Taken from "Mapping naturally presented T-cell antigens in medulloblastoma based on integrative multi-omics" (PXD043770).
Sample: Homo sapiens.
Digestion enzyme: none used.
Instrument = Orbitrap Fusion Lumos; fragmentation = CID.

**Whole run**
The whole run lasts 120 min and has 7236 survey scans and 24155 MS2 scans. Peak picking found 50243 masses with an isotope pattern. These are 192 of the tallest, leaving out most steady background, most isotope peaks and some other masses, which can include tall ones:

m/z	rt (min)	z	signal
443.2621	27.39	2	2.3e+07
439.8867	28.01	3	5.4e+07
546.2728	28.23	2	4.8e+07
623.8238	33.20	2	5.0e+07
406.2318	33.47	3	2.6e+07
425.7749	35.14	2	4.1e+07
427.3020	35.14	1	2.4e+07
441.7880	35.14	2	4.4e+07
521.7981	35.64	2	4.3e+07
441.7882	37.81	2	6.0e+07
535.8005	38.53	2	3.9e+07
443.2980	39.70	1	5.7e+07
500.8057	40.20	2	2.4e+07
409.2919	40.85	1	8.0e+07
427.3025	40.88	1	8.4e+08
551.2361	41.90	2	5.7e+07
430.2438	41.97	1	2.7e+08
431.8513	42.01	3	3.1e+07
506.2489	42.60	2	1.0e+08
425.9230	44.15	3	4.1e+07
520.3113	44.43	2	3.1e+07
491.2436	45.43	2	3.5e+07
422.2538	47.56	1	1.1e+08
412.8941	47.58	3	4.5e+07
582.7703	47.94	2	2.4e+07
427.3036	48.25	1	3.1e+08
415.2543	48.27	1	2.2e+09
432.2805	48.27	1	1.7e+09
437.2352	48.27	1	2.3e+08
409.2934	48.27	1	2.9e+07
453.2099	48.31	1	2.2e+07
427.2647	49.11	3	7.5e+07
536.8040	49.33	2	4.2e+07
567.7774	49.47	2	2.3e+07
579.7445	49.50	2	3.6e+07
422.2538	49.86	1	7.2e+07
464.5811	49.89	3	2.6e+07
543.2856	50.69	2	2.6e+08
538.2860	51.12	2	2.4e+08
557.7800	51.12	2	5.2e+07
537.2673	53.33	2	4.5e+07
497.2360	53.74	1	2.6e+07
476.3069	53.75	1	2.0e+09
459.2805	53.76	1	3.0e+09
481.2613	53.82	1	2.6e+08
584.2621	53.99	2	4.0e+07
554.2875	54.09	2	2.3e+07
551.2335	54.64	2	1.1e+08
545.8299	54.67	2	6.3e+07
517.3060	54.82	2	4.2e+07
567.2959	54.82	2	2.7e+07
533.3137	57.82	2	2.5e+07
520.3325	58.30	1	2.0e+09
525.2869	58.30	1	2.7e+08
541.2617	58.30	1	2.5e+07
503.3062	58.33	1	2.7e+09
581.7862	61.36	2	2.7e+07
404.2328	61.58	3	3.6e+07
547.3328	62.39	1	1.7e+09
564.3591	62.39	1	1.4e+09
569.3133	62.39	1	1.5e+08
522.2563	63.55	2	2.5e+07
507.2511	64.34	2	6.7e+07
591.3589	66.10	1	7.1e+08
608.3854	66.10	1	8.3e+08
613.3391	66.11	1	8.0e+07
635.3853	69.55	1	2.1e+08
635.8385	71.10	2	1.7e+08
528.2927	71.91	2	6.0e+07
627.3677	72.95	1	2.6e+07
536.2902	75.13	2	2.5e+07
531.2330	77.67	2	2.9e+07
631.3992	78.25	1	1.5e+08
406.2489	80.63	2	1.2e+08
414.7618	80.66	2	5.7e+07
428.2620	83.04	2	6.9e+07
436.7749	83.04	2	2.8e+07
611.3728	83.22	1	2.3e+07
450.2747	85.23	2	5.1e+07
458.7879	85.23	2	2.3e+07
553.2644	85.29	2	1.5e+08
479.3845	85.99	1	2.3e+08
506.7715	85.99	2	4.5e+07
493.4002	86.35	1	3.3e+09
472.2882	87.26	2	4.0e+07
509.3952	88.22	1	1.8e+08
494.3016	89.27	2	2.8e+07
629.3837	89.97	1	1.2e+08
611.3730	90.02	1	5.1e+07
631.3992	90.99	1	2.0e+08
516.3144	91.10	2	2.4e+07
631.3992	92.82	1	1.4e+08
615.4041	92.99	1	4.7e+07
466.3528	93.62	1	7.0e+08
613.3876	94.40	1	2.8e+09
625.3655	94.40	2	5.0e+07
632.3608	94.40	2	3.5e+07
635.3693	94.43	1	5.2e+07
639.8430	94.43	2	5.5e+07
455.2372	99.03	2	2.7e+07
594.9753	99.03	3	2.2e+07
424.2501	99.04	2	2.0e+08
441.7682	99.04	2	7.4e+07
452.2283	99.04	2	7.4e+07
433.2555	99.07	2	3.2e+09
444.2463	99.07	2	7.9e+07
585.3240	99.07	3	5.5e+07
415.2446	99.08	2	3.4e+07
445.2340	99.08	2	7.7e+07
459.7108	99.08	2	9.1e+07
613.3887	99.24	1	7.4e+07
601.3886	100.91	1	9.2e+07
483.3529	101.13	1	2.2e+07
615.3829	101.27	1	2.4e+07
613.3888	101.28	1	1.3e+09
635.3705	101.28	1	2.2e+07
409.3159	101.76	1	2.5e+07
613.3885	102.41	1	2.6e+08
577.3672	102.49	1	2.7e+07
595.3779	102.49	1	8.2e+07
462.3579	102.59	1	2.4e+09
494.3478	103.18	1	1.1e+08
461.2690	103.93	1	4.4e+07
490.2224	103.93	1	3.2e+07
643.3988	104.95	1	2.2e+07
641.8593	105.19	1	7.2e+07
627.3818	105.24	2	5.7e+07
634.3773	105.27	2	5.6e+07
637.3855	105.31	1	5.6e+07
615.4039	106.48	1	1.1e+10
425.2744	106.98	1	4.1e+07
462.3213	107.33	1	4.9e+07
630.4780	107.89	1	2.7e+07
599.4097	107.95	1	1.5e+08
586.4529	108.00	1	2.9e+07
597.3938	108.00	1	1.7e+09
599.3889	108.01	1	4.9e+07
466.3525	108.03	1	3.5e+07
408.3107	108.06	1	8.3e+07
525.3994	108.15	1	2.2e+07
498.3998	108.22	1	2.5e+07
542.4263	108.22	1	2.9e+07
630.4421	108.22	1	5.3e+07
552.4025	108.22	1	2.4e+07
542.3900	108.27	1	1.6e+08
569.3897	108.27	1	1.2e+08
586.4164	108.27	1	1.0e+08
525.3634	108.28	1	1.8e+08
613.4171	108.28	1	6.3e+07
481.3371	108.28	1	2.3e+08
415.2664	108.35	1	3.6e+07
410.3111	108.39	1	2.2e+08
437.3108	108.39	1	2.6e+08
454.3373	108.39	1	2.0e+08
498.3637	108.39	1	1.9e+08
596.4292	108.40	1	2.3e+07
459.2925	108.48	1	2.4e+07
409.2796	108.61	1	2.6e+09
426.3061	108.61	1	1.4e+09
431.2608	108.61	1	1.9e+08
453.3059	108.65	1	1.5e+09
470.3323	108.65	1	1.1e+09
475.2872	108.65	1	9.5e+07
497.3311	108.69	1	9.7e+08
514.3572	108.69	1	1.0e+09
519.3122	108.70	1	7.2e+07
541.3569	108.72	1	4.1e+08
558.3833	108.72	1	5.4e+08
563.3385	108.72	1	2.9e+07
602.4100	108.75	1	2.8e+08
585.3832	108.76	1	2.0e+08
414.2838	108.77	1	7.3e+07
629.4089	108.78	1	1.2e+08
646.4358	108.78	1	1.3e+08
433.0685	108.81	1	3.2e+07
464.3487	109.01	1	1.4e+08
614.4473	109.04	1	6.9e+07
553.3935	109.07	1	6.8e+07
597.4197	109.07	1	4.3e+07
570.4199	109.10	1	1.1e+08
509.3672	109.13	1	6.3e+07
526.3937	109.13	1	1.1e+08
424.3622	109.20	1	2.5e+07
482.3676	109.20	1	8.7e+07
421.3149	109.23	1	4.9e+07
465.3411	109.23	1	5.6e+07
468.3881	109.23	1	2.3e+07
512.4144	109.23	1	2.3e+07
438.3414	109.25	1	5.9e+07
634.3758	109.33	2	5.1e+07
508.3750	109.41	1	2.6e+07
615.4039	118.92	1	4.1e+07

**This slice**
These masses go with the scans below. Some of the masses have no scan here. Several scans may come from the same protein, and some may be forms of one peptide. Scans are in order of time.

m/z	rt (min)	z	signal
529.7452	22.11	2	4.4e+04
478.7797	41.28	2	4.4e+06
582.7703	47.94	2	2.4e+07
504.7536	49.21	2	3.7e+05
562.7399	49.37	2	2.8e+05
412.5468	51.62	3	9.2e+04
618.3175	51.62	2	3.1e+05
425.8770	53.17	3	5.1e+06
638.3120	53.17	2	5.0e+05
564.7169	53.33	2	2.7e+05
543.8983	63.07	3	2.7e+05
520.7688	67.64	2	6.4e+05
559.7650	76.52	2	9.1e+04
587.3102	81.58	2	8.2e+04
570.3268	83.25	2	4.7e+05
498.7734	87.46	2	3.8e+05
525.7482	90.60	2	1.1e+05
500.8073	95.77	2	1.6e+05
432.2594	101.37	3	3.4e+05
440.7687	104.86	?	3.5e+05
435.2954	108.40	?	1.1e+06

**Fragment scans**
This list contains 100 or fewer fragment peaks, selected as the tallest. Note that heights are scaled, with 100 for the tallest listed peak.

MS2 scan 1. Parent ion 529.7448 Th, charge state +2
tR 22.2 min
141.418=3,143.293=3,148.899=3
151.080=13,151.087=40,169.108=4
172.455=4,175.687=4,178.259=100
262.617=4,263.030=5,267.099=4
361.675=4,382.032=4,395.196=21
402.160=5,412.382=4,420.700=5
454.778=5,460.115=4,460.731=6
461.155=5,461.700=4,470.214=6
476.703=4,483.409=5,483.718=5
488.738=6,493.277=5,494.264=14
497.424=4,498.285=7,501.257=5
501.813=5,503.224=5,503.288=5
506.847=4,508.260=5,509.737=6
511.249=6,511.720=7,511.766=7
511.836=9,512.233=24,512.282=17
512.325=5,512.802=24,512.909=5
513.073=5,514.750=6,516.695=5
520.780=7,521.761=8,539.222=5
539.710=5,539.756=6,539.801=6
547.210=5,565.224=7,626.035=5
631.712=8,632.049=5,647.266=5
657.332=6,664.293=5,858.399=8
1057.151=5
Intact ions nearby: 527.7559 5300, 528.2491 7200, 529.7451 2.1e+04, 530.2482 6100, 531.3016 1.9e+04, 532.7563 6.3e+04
Peptide candidates:
1) AENSYVKM[Oxidation]T, probability 0.99
Source protein: AP-3 complex subunit delta-1 (AP3D1, O14617)
What each peak is: y2 at 267.099; y3 at 395.196; b4 at 402.160; y7-H2O 2+ at 420.700; b8-NH3 2+ at 461.700; b8 2+ at 470.214; y4 at 494.264; b5-H2O at 547.210; b5 at 565.224; b6-NH3 at 647.266; y5 at 657.332; b6 at 664.293; y7 at 858.399

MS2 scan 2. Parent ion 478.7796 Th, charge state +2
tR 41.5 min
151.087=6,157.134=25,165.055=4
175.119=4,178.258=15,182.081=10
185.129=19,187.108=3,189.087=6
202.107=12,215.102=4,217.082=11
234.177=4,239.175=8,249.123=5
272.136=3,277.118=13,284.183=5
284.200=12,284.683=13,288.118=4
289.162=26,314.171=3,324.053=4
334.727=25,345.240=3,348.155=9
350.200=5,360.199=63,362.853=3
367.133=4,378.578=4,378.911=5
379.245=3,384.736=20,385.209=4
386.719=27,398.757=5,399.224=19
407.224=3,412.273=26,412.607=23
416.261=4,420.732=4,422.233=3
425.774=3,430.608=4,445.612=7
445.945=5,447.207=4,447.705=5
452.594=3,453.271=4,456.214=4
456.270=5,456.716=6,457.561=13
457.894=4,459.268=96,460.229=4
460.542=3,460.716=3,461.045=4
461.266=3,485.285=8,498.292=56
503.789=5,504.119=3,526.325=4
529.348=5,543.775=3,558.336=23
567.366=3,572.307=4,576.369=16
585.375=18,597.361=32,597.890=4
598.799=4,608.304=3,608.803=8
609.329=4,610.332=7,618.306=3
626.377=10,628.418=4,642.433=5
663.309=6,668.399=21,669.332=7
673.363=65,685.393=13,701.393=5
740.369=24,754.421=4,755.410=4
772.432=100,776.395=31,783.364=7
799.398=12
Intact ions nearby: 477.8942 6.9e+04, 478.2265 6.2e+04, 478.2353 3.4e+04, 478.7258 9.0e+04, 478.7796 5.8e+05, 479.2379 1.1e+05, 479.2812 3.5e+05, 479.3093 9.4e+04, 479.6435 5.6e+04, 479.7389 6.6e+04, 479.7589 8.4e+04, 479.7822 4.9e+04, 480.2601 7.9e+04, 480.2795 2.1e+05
Peptide candidates:
1) AIVDVVANR, probability 0.99
Source protein: Annexin A7 (ANXA7, P20073)
What each peak is: a2 at 157.134; y1 at 175.119; b2 at 185.129; VD-CO internal at 187.108; VD internal at 215.102; y2-NH3 at 272.136; b3 at 284.200; y2 at 289.162; VDV internal at 314.171; y3 at 360.199; DVVA internal at 385.209; y7 2+ at 386.719; b4 at 399.224; y4 at 459.268; b5 at 498.292; y5 at 558.336; b6 at 597.361; b7 at 668.399; y6 at 673.363; y7-H2O at 754.421; y7-NH3 at 755.410; y7 at 772.432

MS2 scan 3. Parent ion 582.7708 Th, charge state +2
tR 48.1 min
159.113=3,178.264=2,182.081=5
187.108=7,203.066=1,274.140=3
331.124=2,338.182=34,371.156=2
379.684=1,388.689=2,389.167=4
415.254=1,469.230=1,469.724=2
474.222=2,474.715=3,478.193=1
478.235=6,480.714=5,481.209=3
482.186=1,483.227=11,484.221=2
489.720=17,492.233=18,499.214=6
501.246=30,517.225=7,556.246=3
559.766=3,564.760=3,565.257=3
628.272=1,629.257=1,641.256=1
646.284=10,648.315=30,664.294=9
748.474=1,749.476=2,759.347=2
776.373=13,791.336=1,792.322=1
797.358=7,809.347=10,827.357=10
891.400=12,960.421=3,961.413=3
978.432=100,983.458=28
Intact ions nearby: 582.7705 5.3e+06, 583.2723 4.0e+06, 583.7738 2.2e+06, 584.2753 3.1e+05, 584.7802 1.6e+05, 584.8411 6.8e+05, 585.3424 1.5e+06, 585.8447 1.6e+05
Peptide candidates:
1) SVSDQFYRY, probability 0.99
Source protein: Eukaryotic translation initiation factor 5 (EIF5, P55010)
What each peak is: a2 at 159.113; y1 at 182.081; b2 at 187.108; SD internal at 203.066; b3 at 274.140; SDQ internal at 331.124; y2 at 338.182; b4-H2O at 371.156; y5 2+ at 388.689; b4 at 389.167; SDQF internal at 478.193; y7-H2O 2+ at 480.714; y7-NH3 2+ at 481.209; b8-H2O 2+ at 483.227; y3-NH3 at 484.221; y7 2+ at 489.720; b8 2+ at 492.233; b5-H2O at 499.214; y3 at 501.246; b5 at 517.225; b6-H2O at 646.284; y4 at 648.315; b6 at 664.294; y5-NH3 at 759.347; y5 at 776.373; b7-H2O at 809.347; b7 at 827.357; y6 at 891.400; y7-H2O at 960.421; y7-NH3 at 961.413; y7 at 978.432; b8 at 983.458

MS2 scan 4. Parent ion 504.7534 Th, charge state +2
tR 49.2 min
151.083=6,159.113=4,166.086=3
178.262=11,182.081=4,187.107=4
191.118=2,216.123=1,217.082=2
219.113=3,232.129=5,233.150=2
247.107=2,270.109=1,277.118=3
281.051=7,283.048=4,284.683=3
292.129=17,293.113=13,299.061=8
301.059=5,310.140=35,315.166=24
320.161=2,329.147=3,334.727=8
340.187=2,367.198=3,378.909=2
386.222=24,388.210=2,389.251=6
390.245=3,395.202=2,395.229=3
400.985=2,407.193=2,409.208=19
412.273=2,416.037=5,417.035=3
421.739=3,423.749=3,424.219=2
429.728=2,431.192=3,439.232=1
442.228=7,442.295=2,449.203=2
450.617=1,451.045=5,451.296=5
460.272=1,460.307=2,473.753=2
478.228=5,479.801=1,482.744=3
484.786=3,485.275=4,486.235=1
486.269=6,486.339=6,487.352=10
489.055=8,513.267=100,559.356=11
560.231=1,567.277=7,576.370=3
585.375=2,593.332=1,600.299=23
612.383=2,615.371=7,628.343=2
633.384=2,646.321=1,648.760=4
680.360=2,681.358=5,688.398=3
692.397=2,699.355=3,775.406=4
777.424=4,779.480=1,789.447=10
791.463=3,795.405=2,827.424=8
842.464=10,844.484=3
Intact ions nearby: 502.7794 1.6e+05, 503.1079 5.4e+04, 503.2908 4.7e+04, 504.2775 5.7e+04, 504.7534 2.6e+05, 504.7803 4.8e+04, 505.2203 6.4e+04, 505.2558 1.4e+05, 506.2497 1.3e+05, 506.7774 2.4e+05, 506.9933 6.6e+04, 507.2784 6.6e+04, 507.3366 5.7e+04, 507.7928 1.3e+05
Peptide candidates:
1) AEQLASVQY, probability 0.99
Source protein: Tight junction protein 1 (TJP1, Q07157)
What each peak is: SV-CO internal at 159.113; y1 at 182.081; SV internal at 187.107; y2-H2O at 292.129; y2-NH3 at 293.113; y2 at 310.140; SVQ internal at 315.166; b3 at 329.147; y3 at 409.208; b4-H2O at 424.219; b4 at 442.228; y4-H2O at 478.228; a5 at 485.275; b5 at 513.267; y5 at 567.277; b6 at 600.299; y6 at 680.360; b7-H2O at 681.358; b8 at 827.424

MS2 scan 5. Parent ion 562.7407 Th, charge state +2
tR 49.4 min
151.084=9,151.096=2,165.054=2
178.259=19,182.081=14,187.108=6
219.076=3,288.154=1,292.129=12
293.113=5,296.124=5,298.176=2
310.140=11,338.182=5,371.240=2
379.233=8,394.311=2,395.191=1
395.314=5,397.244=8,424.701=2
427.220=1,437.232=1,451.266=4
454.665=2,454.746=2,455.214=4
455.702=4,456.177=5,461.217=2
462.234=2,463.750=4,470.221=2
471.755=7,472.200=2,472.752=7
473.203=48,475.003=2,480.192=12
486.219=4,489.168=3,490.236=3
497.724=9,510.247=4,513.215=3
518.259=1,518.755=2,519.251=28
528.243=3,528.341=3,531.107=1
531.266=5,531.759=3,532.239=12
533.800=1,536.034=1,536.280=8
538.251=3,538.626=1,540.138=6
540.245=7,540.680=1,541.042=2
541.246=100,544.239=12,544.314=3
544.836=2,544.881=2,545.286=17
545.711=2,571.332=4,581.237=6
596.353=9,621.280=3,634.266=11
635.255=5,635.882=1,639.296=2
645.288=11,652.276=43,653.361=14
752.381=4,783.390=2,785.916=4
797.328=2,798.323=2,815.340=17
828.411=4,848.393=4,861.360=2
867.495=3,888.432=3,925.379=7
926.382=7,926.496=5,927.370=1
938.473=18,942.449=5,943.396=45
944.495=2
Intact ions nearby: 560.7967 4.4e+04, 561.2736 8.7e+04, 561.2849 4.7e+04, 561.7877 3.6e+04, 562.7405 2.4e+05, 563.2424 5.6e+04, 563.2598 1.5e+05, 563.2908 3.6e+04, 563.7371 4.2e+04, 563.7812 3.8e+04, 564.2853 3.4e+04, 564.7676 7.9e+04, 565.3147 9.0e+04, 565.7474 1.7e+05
Peptide candidates:
1) YMGQTAYQY, probability 0.99
Source protein: Probable ATP-dependent RNA helicase DDX17 (DDX17, Q92841)
What each peak is: y1 at 182.081; y2-H2O at 292.129; y2-NH3 at 293.113; y2 at 310.140; y3-NH3 at 456.177; y3 at 473.203; b4 at 480.192; y4 at 544.239; b5 at 581.237; b6-H2O at 634.266; b6-NH3 at 635.255; y5 at 645.288; b6 at 652.276; b7-H2O at 797.328; b7 at 815.340; b8-H2O at 925.379; b8-H2O 13C at 926.382; b8 at 943.396

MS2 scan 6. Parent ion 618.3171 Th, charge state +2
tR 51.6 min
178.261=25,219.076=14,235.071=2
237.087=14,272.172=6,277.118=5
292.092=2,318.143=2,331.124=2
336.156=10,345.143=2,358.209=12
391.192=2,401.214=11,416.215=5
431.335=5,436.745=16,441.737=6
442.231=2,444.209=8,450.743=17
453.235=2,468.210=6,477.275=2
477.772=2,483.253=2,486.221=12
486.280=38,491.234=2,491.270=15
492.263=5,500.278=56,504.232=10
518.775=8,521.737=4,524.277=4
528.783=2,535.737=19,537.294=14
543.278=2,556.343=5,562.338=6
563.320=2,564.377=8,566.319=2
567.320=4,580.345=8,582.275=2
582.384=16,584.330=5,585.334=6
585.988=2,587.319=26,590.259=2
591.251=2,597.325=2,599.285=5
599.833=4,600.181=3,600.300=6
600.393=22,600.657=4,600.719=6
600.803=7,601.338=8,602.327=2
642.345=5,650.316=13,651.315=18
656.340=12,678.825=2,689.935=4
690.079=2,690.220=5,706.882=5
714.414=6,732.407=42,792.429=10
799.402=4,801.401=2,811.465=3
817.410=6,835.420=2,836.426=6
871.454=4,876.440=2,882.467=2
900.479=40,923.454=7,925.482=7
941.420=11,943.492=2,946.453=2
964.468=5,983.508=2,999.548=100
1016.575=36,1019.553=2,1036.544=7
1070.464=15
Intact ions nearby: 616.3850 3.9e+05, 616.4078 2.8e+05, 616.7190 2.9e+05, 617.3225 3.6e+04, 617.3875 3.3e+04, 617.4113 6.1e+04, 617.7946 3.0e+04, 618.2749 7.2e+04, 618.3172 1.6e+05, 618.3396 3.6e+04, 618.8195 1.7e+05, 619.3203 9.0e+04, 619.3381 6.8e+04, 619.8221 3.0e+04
Peptide candidates:
1) STFGELTVEPR, probability 0.99
Source protein: Rho GTPase-activating protein 24 (ARHGAP24, Q8N264)
What each peak is: y2 at 272.172; b3-H2O at 318.143; b3 at 336.156; y3 at 401.214; y8-H2O 2+ at 441.737; y8-NH3 2+ at 442.231; y8 2+ at 450.743; y4-NH3 at 483.253; y4 at 500.278; y9 2+ at 524.277; y6 at 714.414; b8-H2O at 817.410; b8 at 835.420; y8-H2O at 882.467; y8 at 900.479; b9-H2O at 946.453; b9 at 964.468

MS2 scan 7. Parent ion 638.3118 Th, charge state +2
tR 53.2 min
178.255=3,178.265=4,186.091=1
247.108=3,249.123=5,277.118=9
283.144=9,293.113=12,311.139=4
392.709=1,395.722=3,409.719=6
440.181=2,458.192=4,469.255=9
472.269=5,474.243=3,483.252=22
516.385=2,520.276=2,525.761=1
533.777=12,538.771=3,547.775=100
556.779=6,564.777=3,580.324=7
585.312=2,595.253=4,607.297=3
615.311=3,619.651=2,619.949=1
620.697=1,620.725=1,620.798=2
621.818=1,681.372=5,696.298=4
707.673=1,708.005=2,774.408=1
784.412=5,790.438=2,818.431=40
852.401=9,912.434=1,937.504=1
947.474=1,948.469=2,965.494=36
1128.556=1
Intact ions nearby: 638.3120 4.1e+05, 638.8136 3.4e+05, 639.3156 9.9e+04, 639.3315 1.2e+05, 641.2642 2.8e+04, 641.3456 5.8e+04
Peptide candidates:
1) FYIRTHFEY, probability 0.99
Source protein: Tight junction protein 1 (TJP1, Q07157)
What each peak is: FE-CO internal at 249.123; FE internal at 277.118; a2 at 283.144; y2-H2O at 293.113; b2 at 311.139; b6 2+ at 409.719; y3-H2O at 440.181; y3 at 458.192; b7-H2O 2+ at 474.243; b7 2+ at 483.252; b8-H2O 2+ at 538.771; b8 2+ at 547.775; y8 2+ at 564.777; b4 at 580.324; y4 at 595.253; b5 at 681.372; y5 at 696.298; a6 at 790.438; b6 at 818.431; y6 at 852.401; a7 at 937.504; b7-NH3 at 948.469; b7 at 965.494; y8 at 1128.556

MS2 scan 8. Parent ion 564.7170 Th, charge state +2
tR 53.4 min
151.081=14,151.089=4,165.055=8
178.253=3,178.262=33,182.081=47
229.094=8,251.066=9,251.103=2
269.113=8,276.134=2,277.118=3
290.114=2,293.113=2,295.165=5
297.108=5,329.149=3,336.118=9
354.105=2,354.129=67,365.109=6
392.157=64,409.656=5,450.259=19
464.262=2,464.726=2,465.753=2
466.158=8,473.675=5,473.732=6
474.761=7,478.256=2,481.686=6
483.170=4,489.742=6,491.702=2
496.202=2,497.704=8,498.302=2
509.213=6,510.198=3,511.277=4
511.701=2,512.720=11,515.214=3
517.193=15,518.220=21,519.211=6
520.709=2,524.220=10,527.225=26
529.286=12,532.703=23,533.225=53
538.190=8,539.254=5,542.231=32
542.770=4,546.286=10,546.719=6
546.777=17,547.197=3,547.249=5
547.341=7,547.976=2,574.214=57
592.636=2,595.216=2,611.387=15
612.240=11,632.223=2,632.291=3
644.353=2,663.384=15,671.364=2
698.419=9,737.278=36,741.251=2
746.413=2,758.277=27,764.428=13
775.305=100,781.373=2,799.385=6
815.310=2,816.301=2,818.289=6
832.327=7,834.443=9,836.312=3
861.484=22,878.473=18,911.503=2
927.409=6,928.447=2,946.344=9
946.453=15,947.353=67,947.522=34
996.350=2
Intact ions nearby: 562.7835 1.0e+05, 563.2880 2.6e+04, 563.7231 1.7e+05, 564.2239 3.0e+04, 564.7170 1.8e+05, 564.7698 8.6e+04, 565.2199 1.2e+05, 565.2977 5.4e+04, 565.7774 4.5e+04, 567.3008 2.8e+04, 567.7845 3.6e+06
Peptide candidates:
1) NNYYGYGDY, probability 0.99
Source protein: Heterogeneous nuclear ribonucleoprotein D0 (HNRNPD, Q14103)
What each peak is: y1 at 182.081; b2 at 229.094; y2 at 297.108; y3-H2O at 336.118; y3 at 354.129; b3 at 392.157; y4 at 517.193; b4-NH3 at 538.190; y5 at 574.214; b5-NH3 at 595.216; b5 at 612.240; y6 at 737.278; b6-NH3 at 758.277; b6 at 775.305; b7 at 832.327; b8 at 947.353

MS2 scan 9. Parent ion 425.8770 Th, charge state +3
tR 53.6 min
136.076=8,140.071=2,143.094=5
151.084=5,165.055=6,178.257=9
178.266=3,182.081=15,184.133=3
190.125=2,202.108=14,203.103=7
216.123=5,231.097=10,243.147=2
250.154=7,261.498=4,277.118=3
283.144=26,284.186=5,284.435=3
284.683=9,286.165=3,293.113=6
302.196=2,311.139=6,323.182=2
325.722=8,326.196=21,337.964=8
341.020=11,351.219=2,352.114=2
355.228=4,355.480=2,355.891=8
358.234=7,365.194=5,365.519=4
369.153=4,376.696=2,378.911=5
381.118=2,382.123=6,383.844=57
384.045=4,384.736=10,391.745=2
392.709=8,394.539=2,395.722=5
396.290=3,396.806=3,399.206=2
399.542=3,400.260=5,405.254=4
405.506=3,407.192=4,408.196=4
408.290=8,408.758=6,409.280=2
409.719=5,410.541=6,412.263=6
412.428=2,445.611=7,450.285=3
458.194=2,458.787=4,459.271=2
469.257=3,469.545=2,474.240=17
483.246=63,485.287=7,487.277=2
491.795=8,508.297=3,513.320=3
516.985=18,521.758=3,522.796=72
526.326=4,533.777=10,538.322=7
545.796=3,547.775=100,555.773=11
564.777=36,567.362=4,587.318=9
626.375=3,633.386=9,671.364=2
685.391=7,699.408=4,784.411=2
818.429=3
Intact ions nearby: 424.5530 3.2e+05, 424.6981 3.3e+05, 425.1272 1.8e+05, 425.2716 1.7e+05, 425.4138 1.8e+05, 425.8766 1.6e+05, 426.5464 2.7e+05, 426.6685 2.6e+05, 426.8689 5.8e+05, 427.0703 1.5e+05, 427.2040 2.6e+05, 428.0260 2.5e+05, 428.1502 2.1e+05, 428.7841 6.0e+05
Same neutral mass as scan 7, at another charge and at about the same time. Recurring here: that scan's b2, b6, b6 2+, b8 2+, y3 and y8 2+.
Peptide candidates:
1) FYIRTHFEY, probability 0.99
Source protein: Tight junction protein 1 (TJP1, Q07157)
What each peak is: Y immonium at 136.076; y1 at 182.081; a2 at 283.144; y2-H2O at 293.113; b2 at 311.139; b6 2+ at 409.719; y3 at 458.194; IRTH internal at 508.297; b8 2+ at 547.775; y8-H2O 2+ at 555.773; y8 2+ at 564.777; b6 at 818.429

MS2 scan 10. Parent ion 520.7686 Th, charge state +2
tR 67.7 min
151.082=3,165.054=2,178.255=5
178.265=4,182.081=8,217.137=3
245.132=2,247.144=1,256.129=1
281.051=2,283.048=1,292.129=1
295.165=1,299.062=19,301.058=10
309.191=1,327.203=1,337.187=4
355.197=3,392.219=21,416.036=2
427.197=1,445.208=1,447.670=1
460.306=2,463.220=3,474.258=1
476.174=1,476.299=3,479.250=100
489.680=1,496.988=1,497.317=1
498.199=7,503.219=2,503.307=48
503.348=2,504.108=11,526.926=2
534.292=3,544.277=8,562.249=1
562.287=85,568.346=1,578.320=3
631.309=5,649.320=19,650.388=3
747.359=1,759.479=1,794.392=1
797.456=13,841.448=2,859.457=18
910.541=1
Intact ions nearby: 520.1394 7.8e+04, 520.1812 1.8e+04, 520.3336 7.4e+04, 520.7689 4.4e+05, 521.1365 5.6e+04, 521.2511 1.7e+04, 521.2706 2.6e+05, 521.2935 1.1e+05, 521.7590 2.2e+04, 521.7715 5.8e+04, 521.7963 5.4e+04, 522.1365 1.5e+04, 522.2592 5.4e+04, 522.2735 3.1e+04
Peptide candidates:
1) VFSEVSPLY, probability 0.99
Source protein: TBC domain-containing protein kinase-like protein (TBCK, Q8TEA7)
What each peak is: y1 at 182.081; b2 at 247.144; y2 at 295.165; y3 at 392.219; b4-H2O at 445.208; b4 at 463.220; y4 at 479.250; a5 at 534.292; b5-H2O at 544.277; b5 at 562.287; y5 at 578.320; b6-H2O at 631.309; b6 at 649.320; y7 at 794.392; b8-H2O at 841.448; b8 at 859.457

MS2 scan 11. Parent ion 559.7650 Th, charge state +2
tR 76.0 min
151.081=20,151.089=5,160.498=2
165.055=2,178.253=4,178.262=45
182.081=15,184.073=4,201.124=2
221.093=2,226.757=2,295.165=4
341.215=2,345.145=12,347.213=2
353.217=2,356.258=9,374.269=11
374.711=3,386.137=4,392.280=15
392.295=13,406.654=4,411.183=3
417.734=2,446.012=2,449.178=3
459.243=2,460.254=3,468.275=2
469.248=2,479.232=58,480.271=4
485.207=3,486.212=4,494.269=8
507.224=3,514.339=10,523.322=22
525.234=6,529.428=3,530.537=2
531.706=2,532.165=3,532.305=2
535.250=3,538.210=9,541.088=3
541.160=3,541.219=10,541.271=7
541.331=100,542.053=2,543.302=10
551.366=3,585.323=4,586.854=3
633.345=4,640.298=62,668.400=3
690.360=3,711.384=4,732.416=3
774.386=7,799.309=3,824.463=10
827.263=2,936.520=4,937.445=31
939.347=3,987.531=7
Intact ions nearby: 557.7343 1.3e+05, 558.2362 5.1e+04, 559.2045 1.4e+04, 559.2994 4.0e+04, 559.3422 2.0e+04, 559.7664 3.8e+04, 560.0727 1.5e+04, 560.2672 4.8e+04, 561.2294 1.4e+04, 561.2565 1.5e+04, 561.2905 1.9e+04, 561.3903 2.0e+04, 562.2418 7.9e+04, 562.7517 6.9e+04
Peptide candidates:
1) ALFM[Oxidation]PPTYY, probability 0.90
Source protein: Annexin A7 (ANXA7, P20073)
What each peak is: y1 at 182.081; y2 at 345.145; b4 at 479.232; y4-H2O at 525.234; y5 at 640.298; b7 at 774.386; b8 at 937.445

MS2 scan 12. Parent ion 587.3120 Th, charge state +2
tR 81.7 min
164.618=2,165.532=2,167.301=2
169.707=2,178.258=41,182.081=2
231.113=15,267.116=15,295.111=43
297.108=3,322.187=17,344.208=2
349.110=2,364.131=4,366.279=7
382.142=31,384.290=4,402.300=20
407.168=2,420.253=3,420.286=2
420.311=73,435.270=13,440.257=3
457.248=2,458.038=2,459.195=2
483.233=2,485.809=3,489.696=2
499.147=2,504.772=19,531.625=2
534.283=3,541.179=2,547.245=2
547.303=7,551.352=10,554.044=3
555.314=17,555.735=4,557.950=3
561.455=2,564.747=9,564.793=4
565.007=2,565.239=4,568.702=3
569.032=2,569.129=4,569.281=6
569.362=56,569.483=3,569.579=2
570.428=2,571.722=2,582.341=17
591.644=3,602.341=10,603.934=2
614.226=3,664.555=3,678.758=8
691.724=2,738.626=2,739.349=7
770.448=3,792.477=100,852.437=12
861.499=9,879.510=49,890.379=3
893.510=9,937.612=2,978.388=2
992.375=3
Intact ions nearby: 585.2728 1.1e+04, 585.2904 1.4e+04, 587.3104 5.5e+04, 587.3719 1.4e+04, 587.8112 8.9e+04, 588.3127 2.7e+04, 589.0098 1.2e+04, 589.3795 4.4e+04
Peptide candidates:
1) YMSMLLFRL, probability 0.50
2) other, probability 0.50
Source protein: Solute carrier family 22 member 1 (SLC22A1, O15245), if the peptide is right
What each peak is: a2 at 267.116; b2 at 295.111; b3-H2O at 364.131; b3 at 382.142; y3 at 435.270; y7 2+ at 440.257; b6 at 739.349; y6 at 792.477; y7-H2O at 861.499; y7 at 879.510

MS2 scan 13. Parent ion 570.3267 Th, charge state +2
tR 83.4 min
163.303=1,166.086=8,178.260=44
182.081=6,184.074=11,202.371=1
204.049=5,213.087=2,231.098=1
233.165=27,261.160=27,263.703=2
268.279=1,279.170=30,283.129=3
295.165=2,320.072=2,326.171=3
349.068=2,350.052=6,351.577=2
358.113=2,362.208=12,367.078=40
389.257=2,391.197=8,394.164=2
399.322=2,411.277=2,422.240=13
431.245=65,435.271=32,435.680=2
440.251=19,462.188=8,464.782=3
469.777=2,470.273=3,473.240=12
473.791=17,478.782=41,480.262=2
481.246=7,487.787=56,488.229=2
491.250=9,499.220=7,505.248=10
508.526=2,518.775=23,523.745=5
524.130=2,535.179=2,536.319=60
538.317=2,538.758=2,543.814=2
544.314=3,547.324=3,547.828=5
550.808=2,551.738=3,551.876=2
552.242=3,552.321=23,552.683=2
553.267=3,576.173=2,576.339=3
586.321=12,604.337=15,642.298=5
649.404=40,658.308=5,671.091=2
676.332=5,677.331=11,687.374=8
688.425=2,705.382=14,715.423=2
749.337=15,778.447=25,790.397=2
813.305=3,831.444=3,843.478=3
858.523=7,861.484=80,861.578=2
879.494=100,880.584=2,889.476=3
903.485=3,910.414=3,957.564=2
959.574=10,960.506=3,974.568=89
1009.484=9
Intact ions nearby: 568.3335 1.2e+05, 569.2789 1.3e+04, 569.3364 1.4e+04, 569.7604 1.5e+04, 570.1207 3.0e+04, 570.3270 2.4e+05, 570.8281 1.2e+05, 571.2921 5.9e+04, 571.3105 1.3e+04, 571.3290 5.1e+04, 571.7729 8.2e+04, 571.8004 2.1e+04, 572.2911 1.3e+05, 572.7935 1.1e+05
Peptide candidates:
1) FLTELTRLF, probability 0.99
Source protein: Signal recognition particle 14 kDa protein (SRP14, P37108)
What each peak is: y1 at 166.086; TE-H2O internal at 213.087; TE internal at 231.098; a2 at 233.165; b2 at 261.160; y2 at 279.170; b3 at 362.208; b7-H2O 2+ at 422.240; b7 2+ at 431.245; y3 at 435.271; y7 2+ at 440.251; b4-H2O at 473.240; b8-H2O 2+ at 478.782; b8 2+ at 487.787; b4 at 491.250; y4 at 536.319; a5 at 576.339; b5-H2O at 586.321; b5 at 604.337; y5 at 649.404; b6-H2O at 687.374; b6 at 705.382; y6 at 778.447; b7-H2O at 843.478; b7 at 861.484; y7 at 879.494; b8 at 974.568

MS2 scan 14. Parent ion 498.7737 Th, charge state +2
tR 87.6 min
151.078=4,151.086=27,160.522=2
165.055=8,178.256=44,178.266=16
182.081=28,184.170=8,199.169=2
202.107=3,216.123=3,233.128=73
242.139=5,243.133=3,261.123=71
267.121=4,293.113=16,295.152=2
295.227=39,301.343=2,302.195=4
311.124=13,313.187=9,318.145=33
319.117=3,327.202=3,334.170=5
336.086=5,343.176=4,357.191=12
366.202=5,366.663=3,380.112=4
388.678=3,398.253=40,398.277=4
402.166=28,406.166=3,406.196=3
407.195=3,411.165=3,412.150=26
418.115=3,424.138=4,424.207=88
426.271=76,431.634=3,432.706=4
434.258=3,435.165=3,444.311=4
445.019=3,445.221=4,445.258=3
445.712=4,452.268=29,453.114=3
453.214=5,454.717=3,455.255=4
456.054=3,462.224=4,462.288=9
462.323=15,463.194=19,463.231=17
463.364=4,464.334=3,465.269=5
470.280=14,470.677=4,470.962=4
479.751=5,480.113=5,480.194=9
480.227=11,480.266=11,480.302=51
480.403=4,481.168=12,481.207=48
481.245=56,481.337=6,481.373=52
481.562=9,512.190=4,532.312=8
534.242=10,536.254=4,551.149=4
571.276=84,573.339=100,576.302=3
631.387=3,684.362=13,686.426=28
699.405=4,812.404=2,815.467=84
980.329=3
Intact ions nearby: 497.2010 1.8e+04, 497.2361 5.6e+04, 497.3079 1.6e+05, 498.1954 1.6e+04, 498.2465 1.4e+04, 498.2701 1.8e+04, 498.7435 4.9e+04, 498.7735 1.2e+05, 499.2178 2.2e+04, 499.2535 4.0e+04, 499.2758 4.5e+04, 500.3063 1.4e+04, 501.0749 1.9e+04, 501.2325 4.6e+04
Peptide candidates:
1) ALGALFLEY, probability 0.99
Source protein: Protein furry homolog (FRY, Q5TBA9)
What each peak is: y1 at 182.081; y2-H2O at 293.113; y2 at 311.124; b4 at 313.187; a5 at 398.277; y3-H2O at 406.196; y3 at 424.207; b5 at 426.271; y4 at 571.276; b6 at 573.339; y5 at 684.362; b7 at 686.426; b8 at 815.467

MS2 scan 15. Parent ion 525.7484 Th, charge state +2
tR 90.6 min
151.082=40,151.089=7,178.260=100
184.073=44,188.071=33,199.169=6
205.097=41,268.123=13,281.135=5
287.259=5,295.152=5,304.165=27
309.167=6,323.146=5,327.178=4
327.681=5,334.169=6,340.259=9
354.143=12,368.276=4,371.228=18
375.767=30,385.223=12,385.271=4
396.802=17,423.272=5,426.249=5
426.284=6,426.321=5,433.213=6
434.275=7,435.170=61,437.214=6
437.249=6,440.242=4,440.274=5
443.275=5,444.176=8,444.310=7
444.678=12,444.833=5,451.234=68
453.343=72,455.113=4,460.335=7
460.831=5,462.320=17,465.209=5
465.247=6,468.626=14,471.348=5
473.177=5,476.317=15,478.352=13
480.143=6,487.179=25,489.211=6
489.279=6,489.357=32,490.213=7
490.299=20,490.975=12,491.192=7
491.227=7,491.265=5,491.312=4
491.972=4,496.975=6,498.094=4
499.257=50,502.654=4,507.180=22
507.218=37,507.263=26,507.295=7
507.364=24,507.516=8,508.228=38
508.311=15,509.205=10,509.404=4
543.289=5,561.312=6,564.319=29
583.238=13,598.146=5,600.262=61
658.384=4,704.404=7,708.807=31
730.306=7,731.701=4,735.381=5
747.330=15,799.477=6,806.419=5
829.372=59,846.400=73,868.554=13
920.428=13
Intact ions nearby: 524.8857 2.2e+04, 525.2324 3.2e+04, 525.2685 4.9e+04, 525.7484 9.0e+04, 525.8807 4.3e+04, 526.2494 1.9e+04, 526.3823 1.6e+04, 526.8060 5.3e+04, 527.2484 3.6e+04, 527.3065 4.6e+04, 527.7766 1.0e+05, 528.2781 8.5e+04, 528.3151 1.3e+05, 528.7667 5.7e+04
Peptide candidates:
1) DEAGNLFVW, probability 0.99
Source protein: Enhancer of mRNA-decapping protein 4 (EDC4, Q6P2E9)
What each peak is: y1 at 205.097; y2 at 304.165; y3 at 451.234; b5 at 487.179; y4 at 564.319; b6-NH3 at 583.238; b6 at 600.262; b7-NH3 at 730.306; y6 at 735.381; b7 at 747.330; y7 at 806.419; b8-NH3 at 829.372; b8 at 846.400

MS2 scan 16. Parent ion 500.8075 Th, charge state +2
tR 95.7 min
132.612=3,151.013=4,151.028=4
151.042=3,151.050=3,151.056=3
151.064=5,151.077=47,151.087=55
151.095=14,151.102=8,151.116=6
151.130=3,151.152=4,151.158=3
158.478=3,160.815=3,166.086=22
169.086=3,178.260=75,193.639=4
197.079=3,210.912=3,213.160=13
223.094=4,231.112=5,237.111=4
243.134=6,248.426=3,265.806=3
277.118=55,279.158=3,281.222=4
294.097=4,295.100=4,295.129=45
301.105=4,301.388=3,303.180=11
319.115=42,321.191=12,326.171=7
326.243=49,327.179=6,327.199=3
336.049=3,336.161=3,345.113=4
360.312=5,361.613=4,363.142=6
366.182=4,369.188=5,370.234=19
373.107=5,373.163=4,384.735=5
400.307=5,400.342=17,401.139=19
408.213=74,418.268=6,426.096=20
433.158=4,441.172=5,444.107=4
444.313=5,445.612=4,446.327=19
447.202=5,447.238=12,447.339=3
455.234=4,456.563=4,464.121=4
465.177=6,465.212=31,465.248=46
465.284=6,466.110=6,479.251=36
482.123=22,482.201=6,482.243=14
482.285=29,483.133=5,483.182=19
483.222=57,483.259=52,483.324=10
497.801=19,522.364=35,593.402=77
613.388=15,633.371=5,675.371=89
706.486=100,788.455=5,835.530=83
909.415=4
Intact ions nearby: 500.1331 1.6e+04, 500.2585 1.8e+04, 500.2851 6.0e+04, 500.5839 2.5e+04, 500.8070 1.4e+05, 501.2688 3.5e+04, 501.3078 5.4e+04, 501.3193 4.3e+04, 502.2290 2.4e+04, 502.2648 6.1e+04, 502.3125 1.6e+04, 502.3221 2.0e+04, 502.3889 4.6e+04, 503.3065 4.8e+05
Peptide candidates:
1) VLLPVALEF, probability 0.99
Source protein: Protein deacetylase HDAC6 (HDAC6, Q9UBN7)
What each peak is: y1 at 166.086; b2 at 213.160; LE internal at 243.134; y2-H2O at 277.118; y2 at 295.129; b3 at 326.243; y3 at 408.213; y4 at 479.251; b5 at 522.364; b6 at 593.402; y6 at 675.371; b7 at 706.486; y7 at 788.455; b8 at 835.530

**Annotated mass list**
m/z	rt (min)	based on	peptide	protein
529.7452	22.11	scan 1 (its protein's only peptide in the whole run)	AENSYVKM[Oxidation]T	AP3D1 (rests on one peptide)
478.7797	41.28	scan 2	AIVDVVANR	ANXA7
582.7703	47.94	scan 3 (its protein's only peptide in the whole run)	SVSDQFYRY	EIF5 (rests on one peptide)
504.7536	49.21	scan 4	AEQLASVQY	TJP1
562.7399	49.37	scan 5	YMGQTAYQY	DDX17
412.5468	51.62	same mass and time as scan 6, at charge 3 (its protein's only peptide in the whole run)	STFGELTVEPR	ARHGAP24 (rests on one peptide)
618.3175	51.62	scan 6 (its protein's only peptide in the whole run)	STFGELTVEPR	ARHGAP24 (rests on one peptide)
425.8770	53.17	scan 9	FYIRTHFEY	TJP1
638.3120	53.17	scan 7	FYIRTHFEY	TJP1
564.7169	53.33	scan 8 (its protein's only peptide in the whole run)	NNYYGYGDY	HNRNPD (rests on one peptide)
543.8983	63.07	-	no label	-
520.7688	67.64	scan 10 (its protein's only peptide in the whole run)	VFSEVSPLY	TBCK (rests on one peptide)
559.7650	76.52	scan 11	ALFM[Oxidation]PPTYY	ANXA7
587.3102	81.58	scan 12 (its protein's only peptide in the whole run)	YMSMLLFRL (uncertain)	SLC22A1, if the peptide is right (rests on one peptide)
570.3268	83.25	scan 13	FLTELTRLF	SRP14
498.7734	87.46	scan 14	ALGALFLEY	FRY
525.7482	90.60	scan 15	DEAGNLFVW	EDC4
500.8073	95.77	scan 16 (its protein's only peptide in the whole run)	VLLPVALEF	HDAC6 (rests on one peptide)
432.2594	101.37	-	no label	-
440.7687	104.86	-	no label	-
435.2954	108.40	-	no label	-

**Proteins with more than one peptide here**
- Scans 2 and 11: 2 peptides of Annexin A7 (ANXA7, P20073). These scans cover residues 207-215 and 253-261 of its 488 residues.
- Scans 4, 7 and 9: 2 peptides of Tight junction protein 1 (TJP1, Q07157). These scans cover residues 519-527 and 580-588 of its 1748 residues.